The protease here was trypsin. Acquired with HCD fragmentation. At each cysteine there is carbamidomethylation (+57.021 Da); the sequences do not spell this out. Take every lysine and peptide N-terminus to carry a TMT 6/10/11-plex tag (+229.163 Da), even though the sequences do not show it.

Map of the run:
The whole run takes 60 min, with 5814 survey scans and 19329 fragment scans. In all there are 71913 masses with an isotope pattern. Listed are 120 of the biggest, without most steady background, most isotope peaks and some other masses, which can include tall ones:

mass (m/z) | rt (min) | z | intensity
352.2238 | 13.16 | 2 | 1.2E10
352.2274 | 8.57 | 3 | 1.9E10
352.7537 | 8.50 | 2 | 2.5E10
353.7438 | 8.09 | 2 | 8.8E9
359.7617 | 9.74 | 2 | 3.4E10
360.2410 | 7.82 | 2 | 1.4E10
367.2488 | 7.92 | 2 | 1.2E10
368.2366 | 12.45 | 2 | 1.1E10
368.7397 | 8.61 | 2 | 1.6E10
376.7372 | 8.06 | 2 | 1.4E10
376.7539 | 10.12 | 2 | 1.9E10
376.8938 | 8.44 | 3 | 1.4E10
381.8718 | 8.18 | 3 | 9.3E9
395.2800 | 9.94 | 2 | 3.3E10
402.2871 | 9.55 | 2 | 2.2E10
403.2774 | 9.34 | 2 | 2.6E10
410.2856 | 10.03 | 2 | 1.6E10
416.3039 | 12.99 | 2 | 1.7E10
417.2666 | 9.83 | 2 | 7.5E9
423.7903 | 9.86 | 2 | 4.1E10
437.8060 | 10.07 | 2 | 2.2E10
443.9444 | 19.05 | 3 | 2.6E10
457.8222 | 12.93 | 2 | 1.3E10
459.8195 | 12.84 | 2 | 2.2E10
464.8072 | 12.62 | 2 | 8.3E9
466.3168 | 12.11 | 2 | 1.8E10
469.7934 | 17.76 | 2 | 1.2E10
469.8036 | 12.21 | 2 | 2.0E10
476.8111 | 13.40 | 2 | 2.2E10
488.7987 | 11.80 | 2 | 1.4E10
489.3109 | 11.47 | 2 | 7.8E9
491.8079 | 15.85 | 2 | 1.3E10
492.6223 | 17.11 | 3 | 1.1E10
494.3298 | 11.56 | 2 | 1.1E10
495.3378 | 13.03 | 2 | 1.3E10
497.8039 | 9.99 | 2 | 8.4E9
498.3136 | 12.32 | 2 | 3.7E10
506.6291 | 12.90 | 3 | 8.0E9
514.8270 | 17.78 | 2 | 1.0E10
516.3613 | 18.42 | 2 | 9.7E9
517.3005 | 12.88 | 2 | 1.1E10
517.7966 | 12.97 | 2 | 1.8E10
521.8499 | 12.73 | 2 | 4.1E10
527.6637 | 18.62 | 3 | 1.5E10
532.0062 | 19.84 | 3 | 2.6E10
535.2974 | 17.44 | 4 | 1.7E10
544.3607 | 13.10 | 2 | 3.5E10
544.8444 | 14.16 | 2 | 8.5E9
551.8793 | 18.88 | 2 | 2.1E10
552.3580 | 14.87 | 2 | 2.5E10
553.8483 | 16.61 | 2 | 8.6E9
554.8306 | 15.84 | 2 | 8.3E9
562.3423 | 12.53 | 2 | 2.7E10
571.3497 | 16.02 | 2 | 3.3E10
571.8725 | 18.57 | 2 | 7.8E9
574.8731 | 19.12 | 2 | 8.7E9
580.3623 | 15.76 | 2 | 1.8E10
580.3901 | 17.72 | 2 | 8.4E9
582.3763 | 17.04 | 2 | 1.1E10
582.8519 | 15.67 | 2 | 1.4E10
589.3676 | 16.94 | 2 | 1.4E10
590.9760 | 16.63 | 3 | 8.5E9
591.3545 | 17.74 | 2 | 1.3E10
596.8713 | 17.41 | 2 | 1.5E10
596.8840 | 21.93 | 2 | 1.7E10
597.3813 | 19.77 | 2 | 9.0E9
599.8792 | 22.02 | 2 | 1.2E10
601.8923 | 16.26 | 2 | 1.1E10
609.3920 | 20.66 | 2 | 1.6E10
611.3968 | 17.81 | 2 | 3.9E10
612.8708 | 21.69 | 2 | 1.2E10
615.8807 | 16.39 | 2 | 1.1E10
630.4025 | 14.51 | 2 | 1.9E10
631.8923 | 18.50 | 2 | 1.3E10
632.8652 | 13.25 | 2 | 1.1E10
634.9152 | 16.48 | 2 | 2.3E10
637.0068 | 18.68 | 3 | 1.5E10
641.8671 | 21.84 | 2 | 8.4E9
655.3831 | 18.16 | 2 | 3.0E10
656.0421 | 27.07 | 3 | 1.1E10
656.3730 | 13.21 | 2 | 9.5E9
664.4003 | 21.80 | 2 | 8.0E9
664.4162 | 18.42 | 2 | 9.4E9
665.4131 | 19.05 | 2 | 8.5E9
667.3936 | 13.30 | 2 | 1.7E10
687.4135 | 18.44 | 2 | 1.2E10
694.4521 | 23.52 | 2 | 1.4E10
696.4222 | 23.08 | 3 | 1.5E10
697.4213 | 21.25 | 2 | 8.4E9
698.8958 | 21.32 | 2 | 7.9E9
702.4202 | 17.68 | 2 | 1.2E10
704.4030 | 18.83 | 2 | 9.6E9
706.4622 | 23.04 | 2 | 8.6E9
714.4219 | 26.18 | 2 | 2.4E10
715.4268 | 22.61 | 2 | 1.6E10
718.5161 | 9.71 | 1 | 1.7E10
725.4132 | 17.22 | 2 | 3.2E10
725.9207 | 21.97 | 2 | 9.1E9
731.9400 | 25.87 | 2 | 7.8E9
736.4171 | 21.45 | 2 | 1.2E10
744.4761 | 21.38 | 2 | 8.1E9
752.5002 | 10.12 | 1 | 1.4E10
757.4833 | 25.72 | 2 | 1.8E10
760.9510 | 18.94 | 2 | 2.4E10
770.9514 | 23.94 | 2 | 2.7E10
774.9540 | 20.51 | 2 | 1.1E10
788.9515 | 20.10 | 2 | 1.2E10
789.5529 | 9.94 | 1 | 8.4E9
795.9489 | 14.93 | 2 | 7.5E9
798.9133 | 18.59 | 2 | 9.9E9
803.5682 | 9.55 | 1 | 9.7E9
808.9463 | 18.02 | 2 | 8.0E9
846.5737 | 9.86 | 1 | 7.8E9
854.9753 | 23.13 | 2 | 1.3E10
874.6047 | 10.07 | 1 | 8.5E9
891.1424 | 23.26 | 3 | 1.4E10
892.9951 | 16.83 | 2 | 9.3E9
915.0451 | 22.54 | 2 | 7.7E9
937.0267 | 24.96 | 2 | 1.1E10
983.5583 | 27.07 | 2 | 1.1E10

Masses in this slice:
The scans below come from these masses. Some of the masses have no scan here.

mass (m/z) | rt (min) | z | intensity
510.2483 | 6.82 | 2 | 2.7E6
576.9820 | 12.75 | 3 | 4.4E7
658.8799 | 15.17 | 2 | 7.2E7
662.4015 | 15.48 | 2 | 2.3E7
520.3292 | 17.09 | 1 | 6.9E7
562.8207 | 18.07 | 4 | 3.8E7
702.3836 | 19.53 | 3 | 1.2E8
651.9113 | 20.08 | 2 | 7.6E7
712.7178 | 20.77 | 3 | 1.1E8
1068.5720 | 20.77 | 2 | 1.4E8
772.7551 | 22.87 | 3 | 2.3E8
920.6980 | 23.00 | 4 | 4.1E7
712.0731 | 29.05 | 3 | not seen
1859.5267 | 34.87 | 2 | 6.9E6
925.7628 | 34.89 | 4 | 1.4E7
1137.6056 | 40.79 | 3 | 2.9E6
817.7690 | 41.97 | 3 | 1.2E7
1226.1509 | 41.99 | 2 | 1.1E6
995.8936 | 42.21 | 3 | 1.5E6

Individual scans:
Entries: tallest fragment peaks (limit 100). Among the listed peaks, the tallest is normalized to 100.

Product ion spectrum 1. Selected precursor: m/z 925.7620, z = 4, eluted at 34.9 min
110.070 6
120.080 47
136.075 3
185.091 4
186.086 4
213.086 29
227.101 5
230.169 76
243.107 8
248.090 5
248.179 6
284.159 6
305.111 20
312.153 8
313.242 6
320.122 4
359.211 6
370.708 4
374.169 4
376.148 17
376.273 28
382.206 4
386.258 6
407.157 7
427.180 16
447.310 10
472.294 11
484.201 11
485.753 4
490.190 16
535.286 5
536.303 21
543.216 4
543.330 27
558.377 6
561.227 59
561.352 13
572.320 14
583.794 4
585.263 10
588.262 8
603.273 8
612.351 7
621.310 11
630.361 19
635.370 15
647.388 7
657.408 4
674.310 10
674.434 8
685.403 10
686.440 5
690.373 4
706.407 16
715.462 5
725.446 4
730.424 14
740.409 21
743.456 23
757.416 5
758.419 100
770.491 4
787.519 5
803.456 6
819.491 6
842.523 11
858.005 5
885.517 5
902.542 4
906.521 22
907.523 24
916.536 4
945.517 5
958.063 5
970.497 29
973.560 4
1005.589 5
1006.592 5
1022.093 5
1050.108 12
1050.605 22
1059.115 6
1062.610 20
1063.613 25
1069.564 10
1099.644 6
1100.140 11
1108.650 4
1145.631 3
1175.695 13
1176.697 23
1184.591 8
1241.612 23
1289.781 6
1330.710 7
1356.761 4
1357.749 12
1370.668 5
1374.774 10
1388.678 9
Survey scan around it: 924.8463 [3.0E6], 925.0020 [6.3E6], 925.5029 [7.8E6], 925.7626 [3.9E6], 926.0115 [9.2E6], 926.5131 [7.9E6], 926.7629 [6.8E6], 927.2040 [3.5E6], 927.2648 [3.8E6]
Sequence: no reliable match

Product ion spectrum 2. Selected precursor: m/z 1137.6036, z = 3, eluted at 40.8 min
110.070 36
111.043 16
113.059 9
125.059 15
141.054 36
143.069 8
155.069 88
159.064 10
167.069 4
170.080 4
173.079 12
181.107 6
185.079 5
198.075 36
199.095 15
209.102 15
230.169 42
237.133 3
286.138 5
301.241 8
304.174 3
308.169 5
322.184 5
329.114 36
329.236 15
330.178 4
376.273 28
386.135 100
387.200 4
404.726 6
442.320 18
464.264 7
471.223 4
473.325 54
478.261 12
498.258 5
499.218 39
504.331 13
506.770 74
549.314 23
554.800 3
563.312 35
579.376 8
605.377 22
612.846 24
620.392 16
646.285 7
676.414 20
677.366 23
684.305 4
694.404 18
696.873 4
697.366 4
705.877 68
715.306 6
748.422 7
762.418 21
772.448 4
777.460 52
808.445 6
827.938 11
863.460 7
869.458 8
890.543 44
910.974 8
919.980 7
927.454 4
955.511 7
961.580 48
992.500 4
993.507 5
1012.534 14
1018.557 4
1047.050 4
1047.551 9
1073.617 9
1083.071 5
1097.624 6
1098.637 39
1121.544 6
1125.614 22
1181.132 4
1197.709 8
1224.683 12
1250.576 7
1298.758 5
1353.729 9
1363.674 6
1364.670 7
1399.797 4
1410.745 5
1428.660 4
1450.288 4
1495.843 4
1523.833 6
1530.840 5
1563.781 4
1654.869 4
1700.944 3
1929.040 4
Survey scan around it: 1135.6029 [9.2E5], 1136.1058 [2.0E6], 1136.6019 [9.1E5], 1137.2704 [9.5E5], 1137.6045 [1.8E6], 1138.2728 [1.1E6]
Sequence: VIHDNFGIVEGLM[+15.9949]TTVYAITATQKTVD - 90%
Fragment assignments: imm. H = 110.070, tag ion = 230.169, VEG internal = 286.138, a1 = 301.241, b1 = 329.236, b5++ = 404.726, b2 = 442.320, b6++ = 478.261, b7-NH3++ = 498.258, b7++ = 506.770, b8-NH3++ = 554.800, b8++ = 563.312, b3 = 579.376, b9++ = 612.846, b10++ = 677.366, b4 = 694.404, b11-H2O++ = 696.873, b11-NH3++ = 697.366, b11++ = 705.877, b12++ = 762.418, b5 = 808.445, b6 = 955.511, b7 = 1012.534, a8 = 1097.624, b8 = 1125.614, b9 = 1224.683, b10 = 1353.729, b11 = 1410.745, a12 = 1495.843, b12 = 1523.833

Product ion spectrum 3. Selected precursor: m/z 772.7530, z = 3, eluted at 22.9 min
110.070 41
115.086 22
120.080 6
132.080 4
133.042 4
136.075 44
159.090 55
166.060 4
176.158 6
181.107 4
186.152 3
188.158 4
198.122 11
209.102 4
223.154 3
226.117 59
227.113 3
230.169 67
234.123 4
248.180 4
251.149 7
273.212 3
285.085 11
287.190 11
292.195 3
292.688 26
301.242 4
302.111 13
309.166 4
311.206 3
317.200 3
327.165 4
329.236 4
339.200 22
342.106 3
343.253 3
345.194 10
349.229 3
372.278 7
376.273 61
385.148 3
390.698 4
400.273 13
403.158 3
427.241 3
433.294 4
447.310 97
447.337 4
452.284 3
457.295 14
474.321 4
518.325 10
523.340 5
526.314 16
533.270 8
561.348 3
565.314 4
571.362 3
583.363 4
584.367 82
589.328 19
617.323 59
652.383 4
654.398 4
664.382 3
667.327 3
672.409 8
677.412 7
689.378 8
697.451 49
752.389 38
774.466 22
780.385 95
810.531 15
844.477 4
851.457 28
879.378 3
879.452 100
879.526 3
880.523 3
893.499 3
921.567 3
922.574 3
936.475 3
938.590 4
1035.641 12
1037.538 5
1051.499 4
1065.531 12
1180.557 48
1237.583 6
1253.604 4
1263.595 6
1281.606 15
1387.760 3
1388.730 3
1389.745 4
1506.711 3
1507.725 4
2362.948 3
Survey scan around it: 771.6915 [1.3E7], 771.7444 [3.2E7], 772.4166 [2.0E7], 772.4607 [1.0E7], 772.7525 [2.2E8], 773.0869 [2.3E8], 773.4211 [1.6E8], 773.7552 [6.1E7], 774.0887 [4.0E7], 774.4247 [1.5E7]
Sequence: GIGCYVWDTPQILHAK - 99%
Fragment assignments: imm. H = 110.070, imm. C(cam) = 133.042, imm. Y = 136.075, imm. W = 159.090, HA-CO internal = 181.107, PQ-CO internal = 198.122, HA internal = 209.102, LH-CO internal = 223.154, PQ internal = 226.117, tag ion = 230.169, LH internal = 251.149, b1 = 287.190, y3++ = 292.688, WD internal = 302.111, TPQ internal = 327.165, PQI internal = 339.200, y4++ = 349.229, a2 = 372.278, y1 = 376.273, WDT-H2O internal = 385.148, b2 = 400.273, WDT internal = 403.158, y2 = 447.310, PQIL internal = 452.284, b3 = 457.295, y7++ = 518.325, y3 = 584.367, a4 = 589.328, b4 = 617.323, y4 = 697.451, a5 = 752.389, b5 = 780.385, y5 = 810.531, a6 = 851.457, b6 = 879.452, y6-NH3 = 921.567, y6-NH3 13C = 922.574, y6 = 938.590, y7 = 1035.641, a7 = 1037.538, b7 = 1065.531, b8 = 1180.557, a9 = 1253.604, b9-H2O = 1263.595, b9 = 1281.606, b11 = 1506.711, b11 13C = 1507.725

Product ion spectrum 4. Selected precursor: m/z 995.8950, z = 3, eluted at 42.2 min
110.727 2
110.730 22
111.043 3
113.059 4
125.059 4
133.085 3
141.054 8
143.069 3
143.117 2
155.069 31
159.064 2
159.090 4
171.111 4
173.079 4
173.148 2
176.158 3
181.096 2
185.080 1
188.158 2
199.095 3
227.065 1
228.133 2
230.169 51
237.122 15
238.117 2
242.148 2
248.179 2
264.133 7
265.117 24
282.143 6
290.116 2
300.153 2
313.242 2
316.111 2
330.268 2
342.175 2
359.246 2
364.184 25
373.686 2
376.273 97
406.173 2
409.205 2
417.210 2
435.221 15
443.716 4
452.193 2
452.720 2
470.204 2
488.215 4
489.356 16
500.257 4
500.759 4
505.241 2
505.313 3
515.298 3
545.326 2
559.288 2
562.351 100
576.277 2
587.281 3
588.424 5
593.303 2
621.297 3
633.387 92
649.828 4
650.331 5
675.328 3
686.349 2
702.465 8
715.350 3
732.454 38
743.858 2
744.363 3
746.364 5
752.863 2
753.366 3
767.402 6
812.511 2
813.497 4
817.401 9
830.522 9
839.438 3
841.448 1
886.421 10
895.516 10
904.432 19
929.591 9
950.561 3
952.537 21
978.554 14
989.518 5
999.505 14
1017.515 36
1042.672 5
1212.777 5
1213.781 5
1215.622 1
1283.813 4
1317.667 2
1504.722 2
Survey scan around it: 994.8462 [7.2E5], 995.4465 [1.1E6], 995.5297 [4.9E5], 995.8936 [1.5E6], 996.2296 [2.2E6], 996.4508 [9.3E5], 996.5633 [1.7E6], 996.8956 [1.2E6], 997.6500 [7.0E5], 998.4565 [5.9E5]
Sequence: EGVCAASLPTTMGVVAGILVQNVLK - 99%
Fragment assignments: VAG internal = 228.133, tag ion = 230.169, AGI internal = 242.148, PTT-H2O internal = 282.143, TMG internal = 290.116, PTT internal = 300.153, VQN internal = 342.175, y1-NH3 = 359.246, y1 = 376.273, PTTMG internal = 488.215, y2 = 489.356, b3 = 515.298, PTTMGV internal = 587.281, y3 = 588.424, b4 = 675.328, y4 = 702.465, b5 = 746.364, y5-NH3 = 813.497, b6 = 817.401, y5 = 830.522, b7-H2O = 886.421, b7 = 904.432, y6 = 929.591, a8 = 989.518, b8-H2O = 999.505, b8 = 1017.515, y7 = 1042.672, y9 = 1212.777, y9 13C = 1213.781, b10 = 1215.622, y10 = 1283.813, b13 = 1504.722

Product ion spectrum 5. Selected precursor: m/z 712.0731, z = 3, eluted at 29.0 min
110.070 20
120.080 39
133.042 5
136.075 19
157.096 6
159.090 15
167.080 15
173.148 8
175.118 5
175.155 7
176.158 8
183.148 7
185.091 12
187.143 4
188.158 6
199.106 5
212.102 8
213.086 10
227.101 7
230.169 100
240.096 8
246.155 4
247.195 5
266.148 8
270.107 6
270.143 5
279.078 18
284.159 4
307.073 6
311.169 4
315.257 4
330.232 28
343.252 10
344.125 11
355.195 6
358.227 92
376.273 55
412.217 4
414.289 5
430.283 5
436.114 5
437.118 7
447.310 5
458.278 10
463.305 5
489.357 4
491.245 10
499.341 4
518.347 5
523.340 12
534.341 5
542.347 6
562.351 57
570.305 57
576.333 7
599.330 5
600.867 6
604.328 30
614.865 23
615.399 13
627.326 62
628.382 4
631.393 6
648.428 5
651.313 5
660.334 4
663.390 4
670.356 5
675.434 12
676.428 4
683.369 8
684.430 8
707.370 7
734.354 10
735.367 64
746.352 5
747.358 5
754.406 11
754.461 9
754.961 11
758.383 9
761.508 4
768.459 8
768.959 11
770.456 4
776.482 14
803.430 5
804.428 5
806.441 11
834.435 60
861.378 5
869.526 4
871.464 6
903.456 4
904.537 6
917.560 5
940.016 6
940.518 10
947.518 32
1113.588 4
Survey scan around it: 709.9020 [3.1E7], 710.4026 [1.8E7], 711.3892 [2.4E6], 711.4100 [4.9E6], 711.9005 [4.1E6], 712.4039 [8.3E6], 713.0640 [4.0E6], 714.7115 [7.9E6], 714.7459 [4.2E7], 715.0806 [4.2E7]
Sequence: TCLMVLPSVQTIWK - 99%
Fragment assignments: imm. C(cam) = 133.042, imm. W = 159.090, tag ion = 230.169, PSV-H2O internal = 266.148, PSV internal = 284.159, y1 = 376.273, PSVQ internal = 412.217, b2 = 491.245, y2 = 562.351, a3 = 576.333, b3 = 604.328, y3 = 675.434, a4 = 707.370, b4 = 735.367, y4 = 776.482, a5 = 806.441, b5 = 834.435, y5 = 904.537, b6 = 947.518, b8-H2O = 1113.588

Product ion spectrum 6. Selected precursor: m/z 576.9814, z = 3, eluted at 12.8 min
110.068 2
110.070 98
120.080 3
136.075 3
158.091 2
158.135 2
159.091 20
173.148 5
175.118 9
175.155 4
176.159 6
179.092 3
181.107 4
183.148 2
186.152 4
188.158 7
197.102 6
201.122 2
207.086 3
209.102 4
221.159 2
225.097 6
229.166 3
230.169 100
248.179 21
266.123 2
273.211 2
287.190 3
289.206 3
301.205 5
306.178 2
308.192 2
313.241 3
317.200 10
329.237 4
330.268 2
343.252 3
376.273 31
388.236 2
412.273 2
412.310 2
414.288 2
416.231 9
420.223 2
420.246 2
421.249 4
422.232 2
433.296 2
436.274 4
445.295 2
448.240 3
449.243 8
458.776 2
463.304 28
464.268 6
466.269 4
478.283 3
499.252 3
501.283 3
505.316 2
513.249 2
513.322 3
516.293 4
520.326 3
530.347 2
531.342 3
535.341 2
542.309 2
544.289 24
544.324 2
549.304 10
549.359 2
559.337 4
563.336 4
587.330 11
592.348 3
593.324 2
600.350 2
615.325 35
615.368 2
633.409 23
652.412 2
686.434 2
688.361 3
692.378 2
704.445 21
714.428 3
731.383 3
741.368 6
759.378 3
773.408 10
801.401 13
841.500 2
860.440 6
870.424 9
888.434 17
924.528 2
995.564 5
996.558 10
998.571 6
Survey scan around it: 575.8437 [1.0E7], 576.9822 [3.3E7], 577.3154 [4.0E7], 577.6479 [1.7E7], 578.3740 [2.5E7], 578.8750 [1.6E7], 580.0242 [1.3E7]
Sequence: GEQAWSHAGISK - 99%
Fragment assignments: imm. H = 110.070, imm. W = 159.091, HA-CO internal = 181.107, SH-CO internal = 197.102, IS internal = 201.122, SH-H2O internal = 207.086, HA internal = 209.102, SH internal = 225.097, tag ion = 230.169, HAG internal = 266.123, b1 = 287.190, y1 = 376.273, a2 = 388.236, b2 = 416.231, y2-H2O = 445.295, y2 = 463.304, b7++ = 513.249, a3 = 516.293, b3 = 544.289, a4 = 587.330, y9++ = 593.324, b4 = 615.325, y4 = 633.409, y5-H2O = 686.434, y5 = 704.445, a5 = 773.408, b5 = 801.401, y6 = 841.500, a6 = 860.440, b6-H2O = 870.424, b6 = 888.434

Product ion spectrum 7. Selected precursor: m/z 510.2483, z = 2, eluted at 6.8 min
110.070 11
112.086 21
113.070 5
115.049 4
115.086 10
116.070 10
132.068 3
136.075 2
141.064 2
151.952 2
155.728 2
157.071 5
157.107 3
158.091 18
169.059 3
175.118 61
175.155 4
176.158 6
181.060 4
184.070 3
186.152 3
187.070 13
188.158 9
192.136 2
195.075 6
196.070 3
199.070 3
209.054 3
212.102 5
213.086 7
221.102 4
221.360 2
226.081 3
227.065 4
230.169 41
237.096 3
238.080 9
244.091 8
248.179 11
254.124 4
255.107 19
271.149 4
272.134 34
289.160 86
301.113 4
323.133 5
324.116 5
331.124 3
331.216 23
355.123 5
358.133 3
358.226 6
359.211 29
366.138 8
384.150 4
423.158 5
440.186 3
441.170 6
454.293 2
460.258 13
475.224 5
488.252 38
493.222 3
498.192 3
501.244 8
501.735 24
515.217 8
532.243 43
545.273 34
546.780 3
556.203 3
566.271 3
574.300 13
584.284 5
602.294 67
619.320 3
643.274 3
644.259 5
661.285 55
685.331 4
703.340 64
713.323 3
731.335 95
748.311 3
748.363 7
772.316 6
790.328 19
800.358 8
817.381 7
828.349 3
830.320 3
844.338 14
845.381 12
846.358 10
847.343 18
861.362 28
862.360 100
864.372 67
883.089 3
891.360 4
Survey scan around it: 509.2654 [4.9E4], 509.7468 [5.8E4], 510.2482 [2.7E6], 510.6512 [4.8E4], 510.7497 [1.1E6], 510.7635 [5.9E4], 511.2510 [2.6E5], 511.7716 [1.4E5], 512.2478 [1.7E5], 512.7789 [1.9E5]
Sequence: EEGGENR - 99%
Fragment assignments: imm. R-NH3 = 112.086, GG internal = 115.049, y1-H2O = 157.107, y1-NH3 = 158.091, EG-H2O internal = 169.059, y1 = 175.118, EG internal = 187.070, EN-H2O internal = 226.081, tag ion = 230.169, EN internal = 244.091, y2-H2O = 271.149, y2-NH3 = 272.134, y2 = 289.160, GEN internal = 301.113, a1 = 331.216, GGEN internal = 358.133, b1 = 359.211, a2 = 460.258, y4 = 475.224, b2 = 488.252, precursor-H2O++ = 501.244, precursor-NH3++ = 501.735, y5-NH3 = 515.217, y5 = 532.243, b3 = 545.273, a4 = 574.300, b4-H2O = 584.284, b4 = 602.294, y6-H2O = 643.274, y6-NH3 = 644.259, y6 = 661.285, a5 = 703.340, b5-H2O = 713.323, b5 = 731.335, a6 = 817.381, b6-NH3 = 828.349, b6 = 845.381

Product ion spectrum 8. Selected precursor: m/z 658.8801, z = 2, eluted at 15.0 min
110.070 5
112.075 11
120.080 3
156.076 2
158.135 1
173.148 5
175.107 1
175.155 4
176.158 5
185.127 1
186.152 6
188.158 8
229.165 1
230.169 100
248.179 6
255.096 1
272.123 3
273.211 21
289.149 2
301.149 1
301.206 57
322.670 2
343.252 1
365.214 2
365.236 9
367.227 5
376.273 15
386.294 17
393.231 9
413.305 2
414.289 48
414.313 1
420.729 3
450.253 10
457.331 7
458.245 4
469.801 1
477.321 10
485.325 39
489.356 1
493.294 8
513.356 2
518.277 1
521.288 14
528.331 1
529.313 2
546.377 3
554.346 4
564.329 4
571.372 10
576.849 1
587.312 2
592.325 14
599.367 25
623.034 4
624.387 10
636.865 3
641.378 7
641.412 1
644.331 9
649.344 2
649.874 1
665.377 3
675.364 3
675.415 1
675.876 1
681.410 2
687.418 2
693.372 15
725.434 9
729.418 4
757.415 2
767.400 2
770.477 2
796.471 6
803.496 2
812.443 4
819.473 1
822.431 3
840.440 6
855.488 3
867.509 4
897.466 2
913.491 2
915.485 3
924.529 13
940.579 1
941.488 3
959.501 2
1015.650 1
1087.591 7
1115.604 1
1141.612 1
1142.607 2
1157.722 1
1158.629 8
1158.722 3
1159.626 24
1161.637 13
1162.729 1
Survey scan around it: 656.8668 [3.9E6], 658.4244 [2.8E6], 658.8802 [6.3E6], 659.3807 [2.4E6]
Sequence: YGAATFTK - 99%
Fragment assignments: imm. F = 120.080, tag ion = 230.169, GAAT internal = 301.149, a1 = 365.236, y1 = 376.273, b1 = 393.231, b2 = 450.253, y2 = 477.321, a3 = 493.294, b3 = 521.288, a4 = 564.329, b4 = 592.325, y3 = 624.387, precursor-H2O++ = 649.874, a5 = 665.377, b5-H2O = 675.364, b5 = 693.372, y4 = 725.434, y5 = 796.471, a6 = 812.443, b6-H2O = 822.431, b6 = 840.440, y6 = 867.509, a7 = 913.491, y7 = 924.529, b7 = 941.488

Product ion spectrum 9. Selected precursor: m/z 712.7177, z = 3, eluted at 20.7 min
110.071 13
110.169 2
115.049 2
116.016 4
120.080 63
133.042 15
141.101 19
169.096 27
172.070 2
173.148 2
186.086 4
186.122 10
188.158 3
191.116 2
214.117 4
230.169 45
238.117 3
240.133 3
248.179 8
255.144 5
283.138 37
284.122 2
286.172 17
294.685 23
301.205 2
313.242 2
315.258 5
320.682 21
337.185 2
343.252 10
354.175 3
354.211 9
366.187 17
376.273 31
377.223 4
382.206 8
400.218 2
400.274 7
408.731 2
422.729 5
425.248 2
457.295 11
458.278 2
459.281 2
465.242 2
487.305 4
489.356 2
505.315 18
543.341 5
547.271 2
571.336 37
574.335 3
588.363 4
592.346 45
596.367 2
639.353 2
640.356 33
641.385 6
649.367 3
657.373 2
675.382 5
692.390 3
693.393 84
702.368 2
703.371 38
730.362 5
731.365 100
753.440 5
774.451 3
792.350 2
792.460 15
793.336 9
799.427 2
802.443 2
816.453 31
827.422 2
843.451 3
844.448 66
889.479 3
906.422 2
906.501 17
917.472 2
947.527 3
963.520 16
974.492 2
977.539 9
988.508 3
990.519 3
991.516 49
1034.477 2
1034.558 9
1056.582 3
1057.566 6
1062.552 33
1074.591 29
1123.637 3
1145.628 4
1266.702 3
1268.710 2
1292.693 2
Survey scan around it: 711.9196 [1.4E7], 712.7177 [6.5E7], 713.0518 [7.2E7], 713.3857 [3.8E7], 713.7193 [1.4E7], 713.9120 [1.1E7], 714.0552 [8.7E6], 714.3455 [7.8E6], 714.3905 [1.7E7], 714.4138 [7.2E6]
Sequence: LGGNCIFAPANVTSEK - 99%
Fragment assignments: GG internal = 115.049, imm. F = 120.080, imm. C(cam) = 133.042, AP-CO internal = 141.101, AP internal = 169.096, GN internal = 172.070, AN internal = 186.086, NV-CO internal = 186.122, NV internal = 214.117, tag ion = 230.169, APA internal = 240.133, PAN internal = 283.138, a1 = 315.258, b1 = 343.252, APAN internal = 354.175, y1 = 376.273, PANV internal = 382.206, b2 = 400.274, b3 = 457.295, y2-H2O = 487.305, y2 = 505.315, a4 = 543.341, b4 = 571.336, y3-H2O = 574.335, y3 = 592.346, y4-H2O = 675.382, y4 = 693.393, a5 = 703.371, b5 = 731.365, y5-H2O = 774.451, y5 = 792.460, a6 = 816.453, b6-NH3 = 827.422, b6 = 844.448, y6-NH3 = 889.479, y6 = 906.501, a7 = 963.520, b7-NH3 = 974.492, y7 = 977.539, b7 = 991.516, a8 = 1034.558, y8-H2O = 1056.582, y8-NH3 = 1057.566, b8 = 1062.552, y8 = 1074.591, y9 = 1145.628, y10 = 1292.693

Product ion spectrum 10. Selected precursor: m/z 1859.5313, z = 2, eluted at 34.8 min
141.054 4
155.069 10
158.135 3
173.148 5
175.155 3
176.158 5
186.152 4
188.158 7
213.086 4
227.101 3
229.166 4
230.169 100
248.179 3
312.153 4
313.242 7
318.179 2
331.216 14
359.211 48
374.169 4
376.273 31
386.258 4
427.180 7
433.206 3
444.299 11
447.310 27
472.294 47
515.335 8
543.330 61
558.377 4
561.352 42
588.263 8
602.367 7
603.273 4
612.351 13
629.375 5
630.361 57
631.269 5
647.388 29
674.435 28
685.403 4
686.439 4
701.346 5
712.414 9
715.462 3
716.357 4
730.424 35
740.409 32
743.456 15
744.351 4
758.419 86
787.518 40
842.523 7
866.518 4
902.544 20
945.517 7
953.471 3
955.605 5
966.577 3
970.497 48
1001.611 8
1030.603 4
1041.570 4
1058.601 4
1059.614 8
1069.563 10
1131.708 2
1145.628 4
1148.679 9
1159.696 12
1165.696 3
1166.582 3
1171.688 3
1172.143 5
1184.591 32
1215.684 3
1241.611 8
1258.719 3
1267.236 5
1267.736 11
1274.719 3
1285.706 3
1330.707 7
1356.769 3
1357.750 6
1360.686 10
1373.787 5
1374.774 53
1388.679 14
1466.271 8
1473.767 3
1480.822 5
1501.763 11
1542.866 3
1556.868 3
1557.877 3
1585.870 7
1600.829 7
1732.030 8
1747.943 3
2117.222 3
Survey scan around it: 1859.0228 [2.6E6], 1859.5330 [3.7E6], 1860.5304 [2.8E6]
Sequence: ELASQPDVDGFLVGGASLKPEFVDIINAK isolated at M+1 - 99%
Fragment assignments: PD internal = 213.086, PE internal = 227.101, tag ion = 230.169, PDV internal = 312.153, GFL internal = 318.179, a1 = 331.216, b1 = 359.211, PEF internal = 374.169, y1 = 376.273, PDVD internal = 427.180, DGFL internal = 433.206, a2 = 444.299, y2 = 447.310, b2 = 472.294, a3 = 515.335, b3 = 543.330, SLK internal = 558.377, y3 = 561.352, PEFVD internal = 588.263, a4 = 602.367, b4-H2O = 612.351, b4 = 630.361, PDVDGF internal = 631.269, y4 = 674.435, PEFVDI internal = 701.346, a5 = 730.424, b5-H2O = 740.409, b5 = 758.419, y5 = 787.518, y6 = 902.544, b7-NH3 = 953.471, b7 = 970.497, y7 = 1001.611, y15++ = 1030.603, a8 = 1041.570, b8 = 1069.563, y8 = 1148.679, b9-H2O = 1166.582, b19++ = 1172.143, b9 = 1184.591, b10 = 1241.611, y20-NH3++ = 1258.719, y20++ = 1267.236, y20++ 13C = 1267.736, y10-H2O = 1356.769, y10-NH3 = 1357.750, a11 = 1360.686, y10 = 1374.774, b11 = 1388.679, a12 = 1473.767, b12 = 1501.763, b13 = 1600.829, y11 = 1732.030, y16 = 2117.222

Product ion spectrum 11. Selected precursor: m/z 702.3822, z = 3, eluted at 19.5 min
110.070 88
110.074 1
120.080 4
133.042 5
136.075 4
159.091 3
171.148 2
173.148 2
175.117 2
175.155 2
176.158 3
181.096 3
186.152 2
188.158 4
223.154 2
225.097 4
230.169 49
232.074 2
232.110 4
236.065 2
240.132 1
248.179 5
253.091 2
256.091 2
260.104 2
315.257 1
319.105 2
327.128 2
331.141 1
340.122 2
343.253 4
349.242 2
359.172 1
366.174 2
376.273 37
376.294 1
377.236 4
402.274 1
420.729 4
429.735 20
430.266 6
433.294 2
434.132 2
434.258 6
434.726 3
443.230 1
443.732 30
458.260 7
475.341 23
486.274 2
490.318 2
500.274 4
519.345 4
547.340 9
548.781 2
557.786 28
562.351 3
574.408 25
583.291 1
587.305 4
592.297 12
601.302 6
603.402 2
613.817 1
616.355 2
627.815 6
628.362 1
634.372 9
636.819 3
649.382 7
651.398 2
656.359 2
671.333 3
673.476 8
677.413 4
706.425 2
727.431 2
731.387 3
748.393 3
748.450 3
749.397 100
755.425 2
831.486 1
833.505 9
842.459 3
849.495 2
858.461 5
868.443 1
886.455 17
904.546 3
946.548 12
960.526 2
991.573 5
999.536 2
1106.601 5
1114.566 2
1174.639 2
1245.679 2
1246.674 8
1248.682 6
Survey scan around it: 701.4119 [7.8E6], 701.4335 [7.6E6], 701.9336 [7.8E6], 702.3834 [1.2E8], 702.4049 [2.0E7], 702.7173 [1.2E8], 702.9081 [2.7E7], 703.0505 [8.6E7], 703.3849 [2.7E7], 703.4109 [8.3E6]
Sequence: FGISDHIDSACVVVK - 99%
Fragment assignments: imm. H = 110.070, imm. F = 120.080, imm. C(cam) = 133.042, DH-CO internal = 225.097, tag ion = 230.169, AC internal = 232.074, CV-CO internal = 232.110, DH internal = 253.091, CV internal = 260.104, SAC internal = 319.105, ACV internal = 331.141, SDH internal = 340.122, a1 = 349.242, CVV internal = 359.172, DHI internal = 366.174, y1 = 376.273, b1 = 377.236, DSAC internal = 434.132, b2 = 434.258, b6-H2O++ = 434.726, b6++ = 443.732, y2 = 475.341, b7++ = 500.274, a3 = 519.345, b3 = 547.340, b8-H2O++ = 548.781, b8++ = 557.786, y3 = 574.408, b9-H2O++ = 592.297, b9++ = 601.302, b4-H2O = 616.355, b10-H2O++ = 627.815, b4 = 634.372, b10++ = 636.819, y4 = 673.476, b5-H2O = 731.387, b5 = 749.397, y5 = 833.505, a6 = 858.461, b6-H2O = 868.443, b6 = 886.455, y6 = 904.546, y7 = 991.573, b7 = 999.536, y8 = 1106.601, b8 = 1114.566

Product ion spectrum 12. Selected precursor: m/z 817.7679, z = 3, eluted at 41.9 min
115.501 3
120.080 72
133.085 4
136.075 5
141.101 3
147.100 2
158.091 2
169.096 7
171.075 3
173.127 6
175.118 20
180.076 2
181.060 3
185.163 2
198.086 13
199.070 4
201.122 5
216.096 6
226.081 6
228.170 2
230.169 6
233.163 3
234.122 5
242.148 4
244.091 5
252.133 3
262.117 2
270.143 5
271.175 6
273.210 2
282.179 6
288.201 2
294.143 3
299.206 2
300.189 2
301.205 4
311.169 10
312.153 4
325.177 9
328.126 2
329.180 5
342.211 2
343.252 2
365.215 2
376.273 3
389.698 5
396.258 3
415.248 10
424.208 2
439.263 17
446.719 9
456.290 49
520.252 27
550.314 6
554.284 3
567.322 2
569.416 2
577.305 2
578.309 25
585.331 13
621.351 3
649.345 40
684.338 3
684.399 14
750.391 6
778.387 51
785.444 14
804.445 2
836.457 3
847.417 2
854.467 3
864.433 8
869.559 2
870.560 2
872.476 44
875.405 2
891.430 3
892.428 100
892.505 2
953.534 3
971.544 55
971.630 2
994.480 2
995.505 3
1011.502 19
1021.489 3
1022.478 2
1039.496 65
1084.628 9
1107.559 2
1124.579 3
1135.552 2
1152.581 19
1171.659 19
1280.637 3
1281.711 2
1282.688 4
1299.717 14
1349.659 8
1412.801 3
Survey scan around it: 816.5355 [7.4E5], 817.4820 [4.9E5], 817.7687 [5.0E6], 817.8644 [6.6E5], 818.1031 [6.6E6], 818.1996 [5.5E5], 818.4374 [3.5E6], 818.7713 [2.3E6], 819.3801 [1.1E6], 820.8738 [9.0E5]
Sequence: ANYAENFIQSIVSTVEPALR - 99%
Fragment assignments: imm. F = 120.080, imm. Y = 136.075, PA-CO internal = 141.101, y1-NH3 = 158.091, PA internal = 169.096, SI-CO internal = 173.127, y1 = 175.118, QS-H2O internal = 198.086, SI internal = 201.122, QS internal = 216.096, EN-H2O internal = 226.081, tag ion = 230.169, NF-CO internal = 234.122, IQ internal = 242.148, EN internal = 244.091, NF internal = 262.117, y2-NH3 = 271.175, a1 = 273.210, PAL internal = 282.179, y2 = 288.201, SIV internal = 300.189, b1 = 301.205, IQS-H2O internal = 311.169, IQS internal = 329.180, y3-NH3 = 342.211, b2 = 415.248, y4-NH3 = 439.263, y4 = 456.290, a3 = 550.314, y5-H2O = 567.322, b3 = 578.309, y5 = 585.331, a4 = 621.351, b4 = 649.345, y6 = 684.399, a5 = 750.391, b5 = 778.387, y7 = 785.444, y8-H2O = 854.467, a6 = 864.433, y8 = 872.476, b6-NH3 = 875.405, b6 = 892.428, y9-H2O = 953.534, y9 = 971.544, a7 = 1011.502, b7-H2O = 1021.489, b7-NH3 = 1022.478, b7 = 1039.496, y10 = 1084.628, a8 = 1124.579, b8-NH3 = 1135.552, b8 = 1152.581, y11 = 1171.659, b9 = 1280.637, y12-H2O = 1281.711, y12-NH3 = 1282.688, y12 = 1299.717, b10-H2O = 1349.659, y13 = 1412.801

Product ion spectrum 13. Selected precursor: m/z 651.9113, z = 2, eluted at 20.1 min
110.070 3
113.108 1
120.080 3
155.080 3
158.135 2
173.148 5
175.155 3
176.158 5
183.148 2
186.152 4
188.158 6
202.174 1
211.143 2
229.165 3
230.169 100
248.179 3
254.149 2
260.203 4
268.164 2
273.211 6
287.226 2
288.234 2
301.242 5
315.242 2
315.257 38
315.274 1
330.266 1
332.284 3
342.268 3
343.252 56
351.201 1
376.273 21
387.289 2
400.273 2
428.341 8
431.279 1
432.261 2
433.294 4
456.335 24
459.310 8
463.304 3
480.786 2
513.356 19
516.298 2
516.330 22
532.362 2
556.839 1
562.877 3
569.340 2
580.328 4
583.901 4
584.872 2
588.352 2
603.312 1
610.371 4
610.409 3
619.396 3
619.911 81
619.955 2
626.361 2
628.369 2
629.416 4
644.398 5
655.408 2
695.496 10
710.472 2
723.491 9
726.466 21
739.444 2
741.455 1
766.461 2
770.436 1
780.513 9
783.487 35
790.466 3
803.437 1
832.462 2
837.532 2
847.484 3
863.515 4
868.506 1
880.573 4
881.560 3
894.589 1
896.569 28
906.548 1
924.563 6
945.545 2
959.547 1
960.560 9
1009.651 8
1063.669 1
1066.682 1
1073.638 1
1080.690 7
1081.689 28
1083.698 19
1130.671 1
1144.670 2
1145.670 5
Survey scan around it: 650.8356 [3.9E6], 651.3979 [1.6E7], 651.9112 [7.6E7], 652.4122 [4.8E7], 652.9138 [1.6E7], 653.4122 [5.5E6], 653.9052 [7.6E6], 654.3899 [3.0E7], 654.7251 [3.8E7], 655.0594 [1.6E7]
Sequence: LLGPLGM[+15.9949]K - 99%
Fragment assignments: tag ion = 230.169, LGP internal = 268.164, a1 = 315.257, b1 = 343.252, y1 = 376.273, a2 = 428.341, b2 = 456.335, y2-CH4SO = 459.310, y7++ = 480.786, b3 = 513.356, y3-CH4SO = 516.330, y3 = 580.328, b4 = 610.409, precursor-CH4SO++ = 619.911, y4-CH4SO = 629.416, a5 = 695.496, b5 = 723.491, y5-CH4SO = 726.466, b6 = 780.513, y6-CH4SO = 783.487, y5 = 790.466, y6 = 847.484, y7-CH4SO = 896.569, y7 = 960.560

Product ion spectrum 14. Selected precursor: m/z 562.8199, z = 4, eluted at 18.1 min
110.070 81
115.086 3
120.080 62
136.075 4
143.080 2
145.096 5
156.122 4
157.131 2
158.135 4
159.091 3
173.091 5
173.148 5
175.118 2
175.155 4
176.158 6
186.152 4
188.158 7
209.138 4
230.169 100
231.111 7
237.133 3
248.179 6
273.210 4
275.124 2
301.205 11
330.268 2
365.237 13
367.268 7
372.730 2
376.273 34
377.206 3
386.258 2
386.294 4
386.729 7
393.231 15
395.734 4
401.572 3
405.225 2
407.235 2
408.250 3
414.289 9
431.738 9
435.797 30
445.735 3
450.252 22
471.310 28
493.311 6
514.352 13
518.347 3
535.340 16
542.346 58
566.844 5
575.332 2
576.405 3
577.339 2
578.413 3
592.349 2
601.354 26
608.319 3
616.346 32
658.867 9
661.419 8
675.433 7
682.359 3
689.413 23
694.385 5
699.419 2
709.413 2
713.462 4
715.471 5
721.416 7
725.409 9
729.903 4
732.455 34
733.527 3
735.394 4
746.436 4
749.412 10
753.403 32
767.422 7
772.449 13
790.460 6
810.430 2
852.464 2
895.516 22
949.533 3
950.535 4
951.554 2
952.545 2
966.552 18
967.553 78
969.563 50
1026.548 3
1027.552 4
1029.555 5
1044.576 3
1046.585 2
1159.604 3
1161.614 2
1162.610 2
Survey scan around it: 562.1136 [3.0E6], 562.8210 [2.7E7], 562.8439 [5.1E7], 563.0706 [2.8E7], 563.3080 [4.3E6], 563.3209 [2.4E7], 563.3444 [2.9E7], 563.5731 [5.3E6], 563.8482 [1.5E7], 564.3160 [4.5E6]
Sequence: AIGAFTAADS[-18.0106]FDHKK - 80%; AIGAFTAAD[-18.0106]SFDHKK - 10%
Same sequence; the site is what is uncertain.
Fragment assignments (best match): imm. H = 110.070, imm. F = 120.080, tag ion = 230.169, a1 = 273.210, b1 = 301.205, y2++ = 367.268, y1 = 376.273, a2 = 386.294, b2 = 414.289, y3++ = 435.797, b3 = 471.310, y4++ = 493.311, a4 = 514.352, b4 = 542.346, y5++ = 566.844, y6-H2O++ = 592.349, y6++ = 601.354, y7++ = 658.867, a5 = 661.419, b5 = 689.413, y8++ = 694.385, y9++ = 729.903, y2 = 733.527, b6-H2O = 772.449, b6 = 790.460, b9-H2O = 1029.555

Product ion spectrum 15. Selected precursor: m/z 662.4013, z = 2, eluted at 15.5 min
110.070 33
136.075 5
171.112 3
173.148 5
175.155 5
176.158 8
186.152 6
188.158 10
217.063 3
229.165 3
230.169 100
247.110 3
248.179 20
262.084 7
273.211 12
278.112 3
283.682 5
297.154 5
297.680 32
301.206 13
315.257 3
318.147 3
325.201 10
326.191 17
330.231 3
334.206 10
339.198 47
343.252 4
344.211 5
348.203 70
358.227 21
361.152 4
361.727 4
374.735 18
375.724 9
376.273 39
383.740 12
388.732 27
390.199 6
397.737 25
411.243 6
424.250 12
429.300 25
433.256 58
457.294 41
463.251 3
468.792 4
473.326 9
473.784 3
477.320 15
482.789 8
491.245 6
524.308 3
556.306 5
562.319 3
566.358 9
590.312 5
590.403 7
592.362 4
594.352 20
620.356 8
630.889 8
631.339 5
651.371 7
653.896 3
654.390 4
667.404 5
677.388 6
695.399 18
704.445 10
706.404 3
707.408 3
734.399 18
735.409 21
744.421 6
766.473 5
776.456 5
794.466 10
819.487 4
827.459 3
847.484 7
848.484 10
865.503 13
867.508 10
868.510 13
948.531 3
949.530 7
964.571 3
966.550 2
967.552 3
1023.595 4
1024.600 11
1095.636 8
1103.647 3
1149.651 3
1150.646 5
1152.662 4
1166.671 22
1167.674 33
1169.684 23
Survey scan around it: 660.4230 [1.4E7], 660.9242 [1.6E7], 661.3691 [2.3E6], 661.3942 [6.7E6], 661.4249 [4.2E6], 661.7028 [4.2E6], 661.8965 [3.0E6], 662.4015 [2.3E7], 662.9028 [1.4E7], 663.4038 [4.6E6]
Sequence: AGVYNLTK - 99%
Fragment assignments: imm. Y = 136.075, tag ion = 230.169, a1 = 273.211, b1 = 301.206, a2 = 330.231, y4-NH3++ = 344.211, b2 = 358.227, y1 = 376.273, a3 = 429.300, b3 = 457.294, y2 = 477.320, y3 = 590.403, a4 = 592.362, b4 = 620.356, y4 = 704.445, a5 = 706.404, b5 = 734.399, a6 = 819.487, b6 = 847.484, y5 = 867.508, b7 = 948.531, y7 = 1023.595

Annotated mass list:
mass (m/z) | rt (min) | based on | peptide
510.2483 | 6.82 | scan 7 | EEGGENR
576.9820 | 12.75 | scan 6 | GEQAWSHAGISK
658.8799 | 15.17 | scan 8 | YGAATFTK
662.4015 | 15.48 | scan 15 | AGVYNLTK
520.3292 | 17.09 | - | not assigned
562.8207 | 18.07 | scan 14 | AIGAFTAADS[-18.0106]FDHKK (site uncertain)
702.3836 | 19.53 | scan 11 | FGISDHIDSACVVVK
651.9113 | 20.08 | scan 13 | LLGPLGM[+15.9949]K
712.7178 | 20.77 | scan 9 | LGGNCIFAPANVTSEK
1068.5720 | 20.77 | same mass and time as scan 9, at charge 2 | LGGNCIFAPANVTSEK
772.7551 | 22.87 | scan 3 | GIGCYVWDTPQILHAK
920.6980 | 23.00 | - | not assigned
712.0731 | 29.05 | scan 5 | TCLMVLPSVQTIWK
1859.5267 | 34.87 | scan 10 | ELASQPDVDGFLVGGASLKPEFVDIINAK isolated at M+1
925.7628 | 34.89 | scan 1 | not assigned
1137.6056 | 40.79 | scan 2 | VIHDNFGIVEGLM[+15.9949]TTVYAITATQKTVD
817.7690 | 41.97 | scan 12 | ANYAENFIQSIVSTVEPALR
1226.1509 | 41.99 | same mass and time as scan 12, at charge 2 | ANYAENFIQSIVSTVEPALR
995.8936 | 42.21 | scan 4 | EGVCAASLPTTMGVVAGILVQNVLK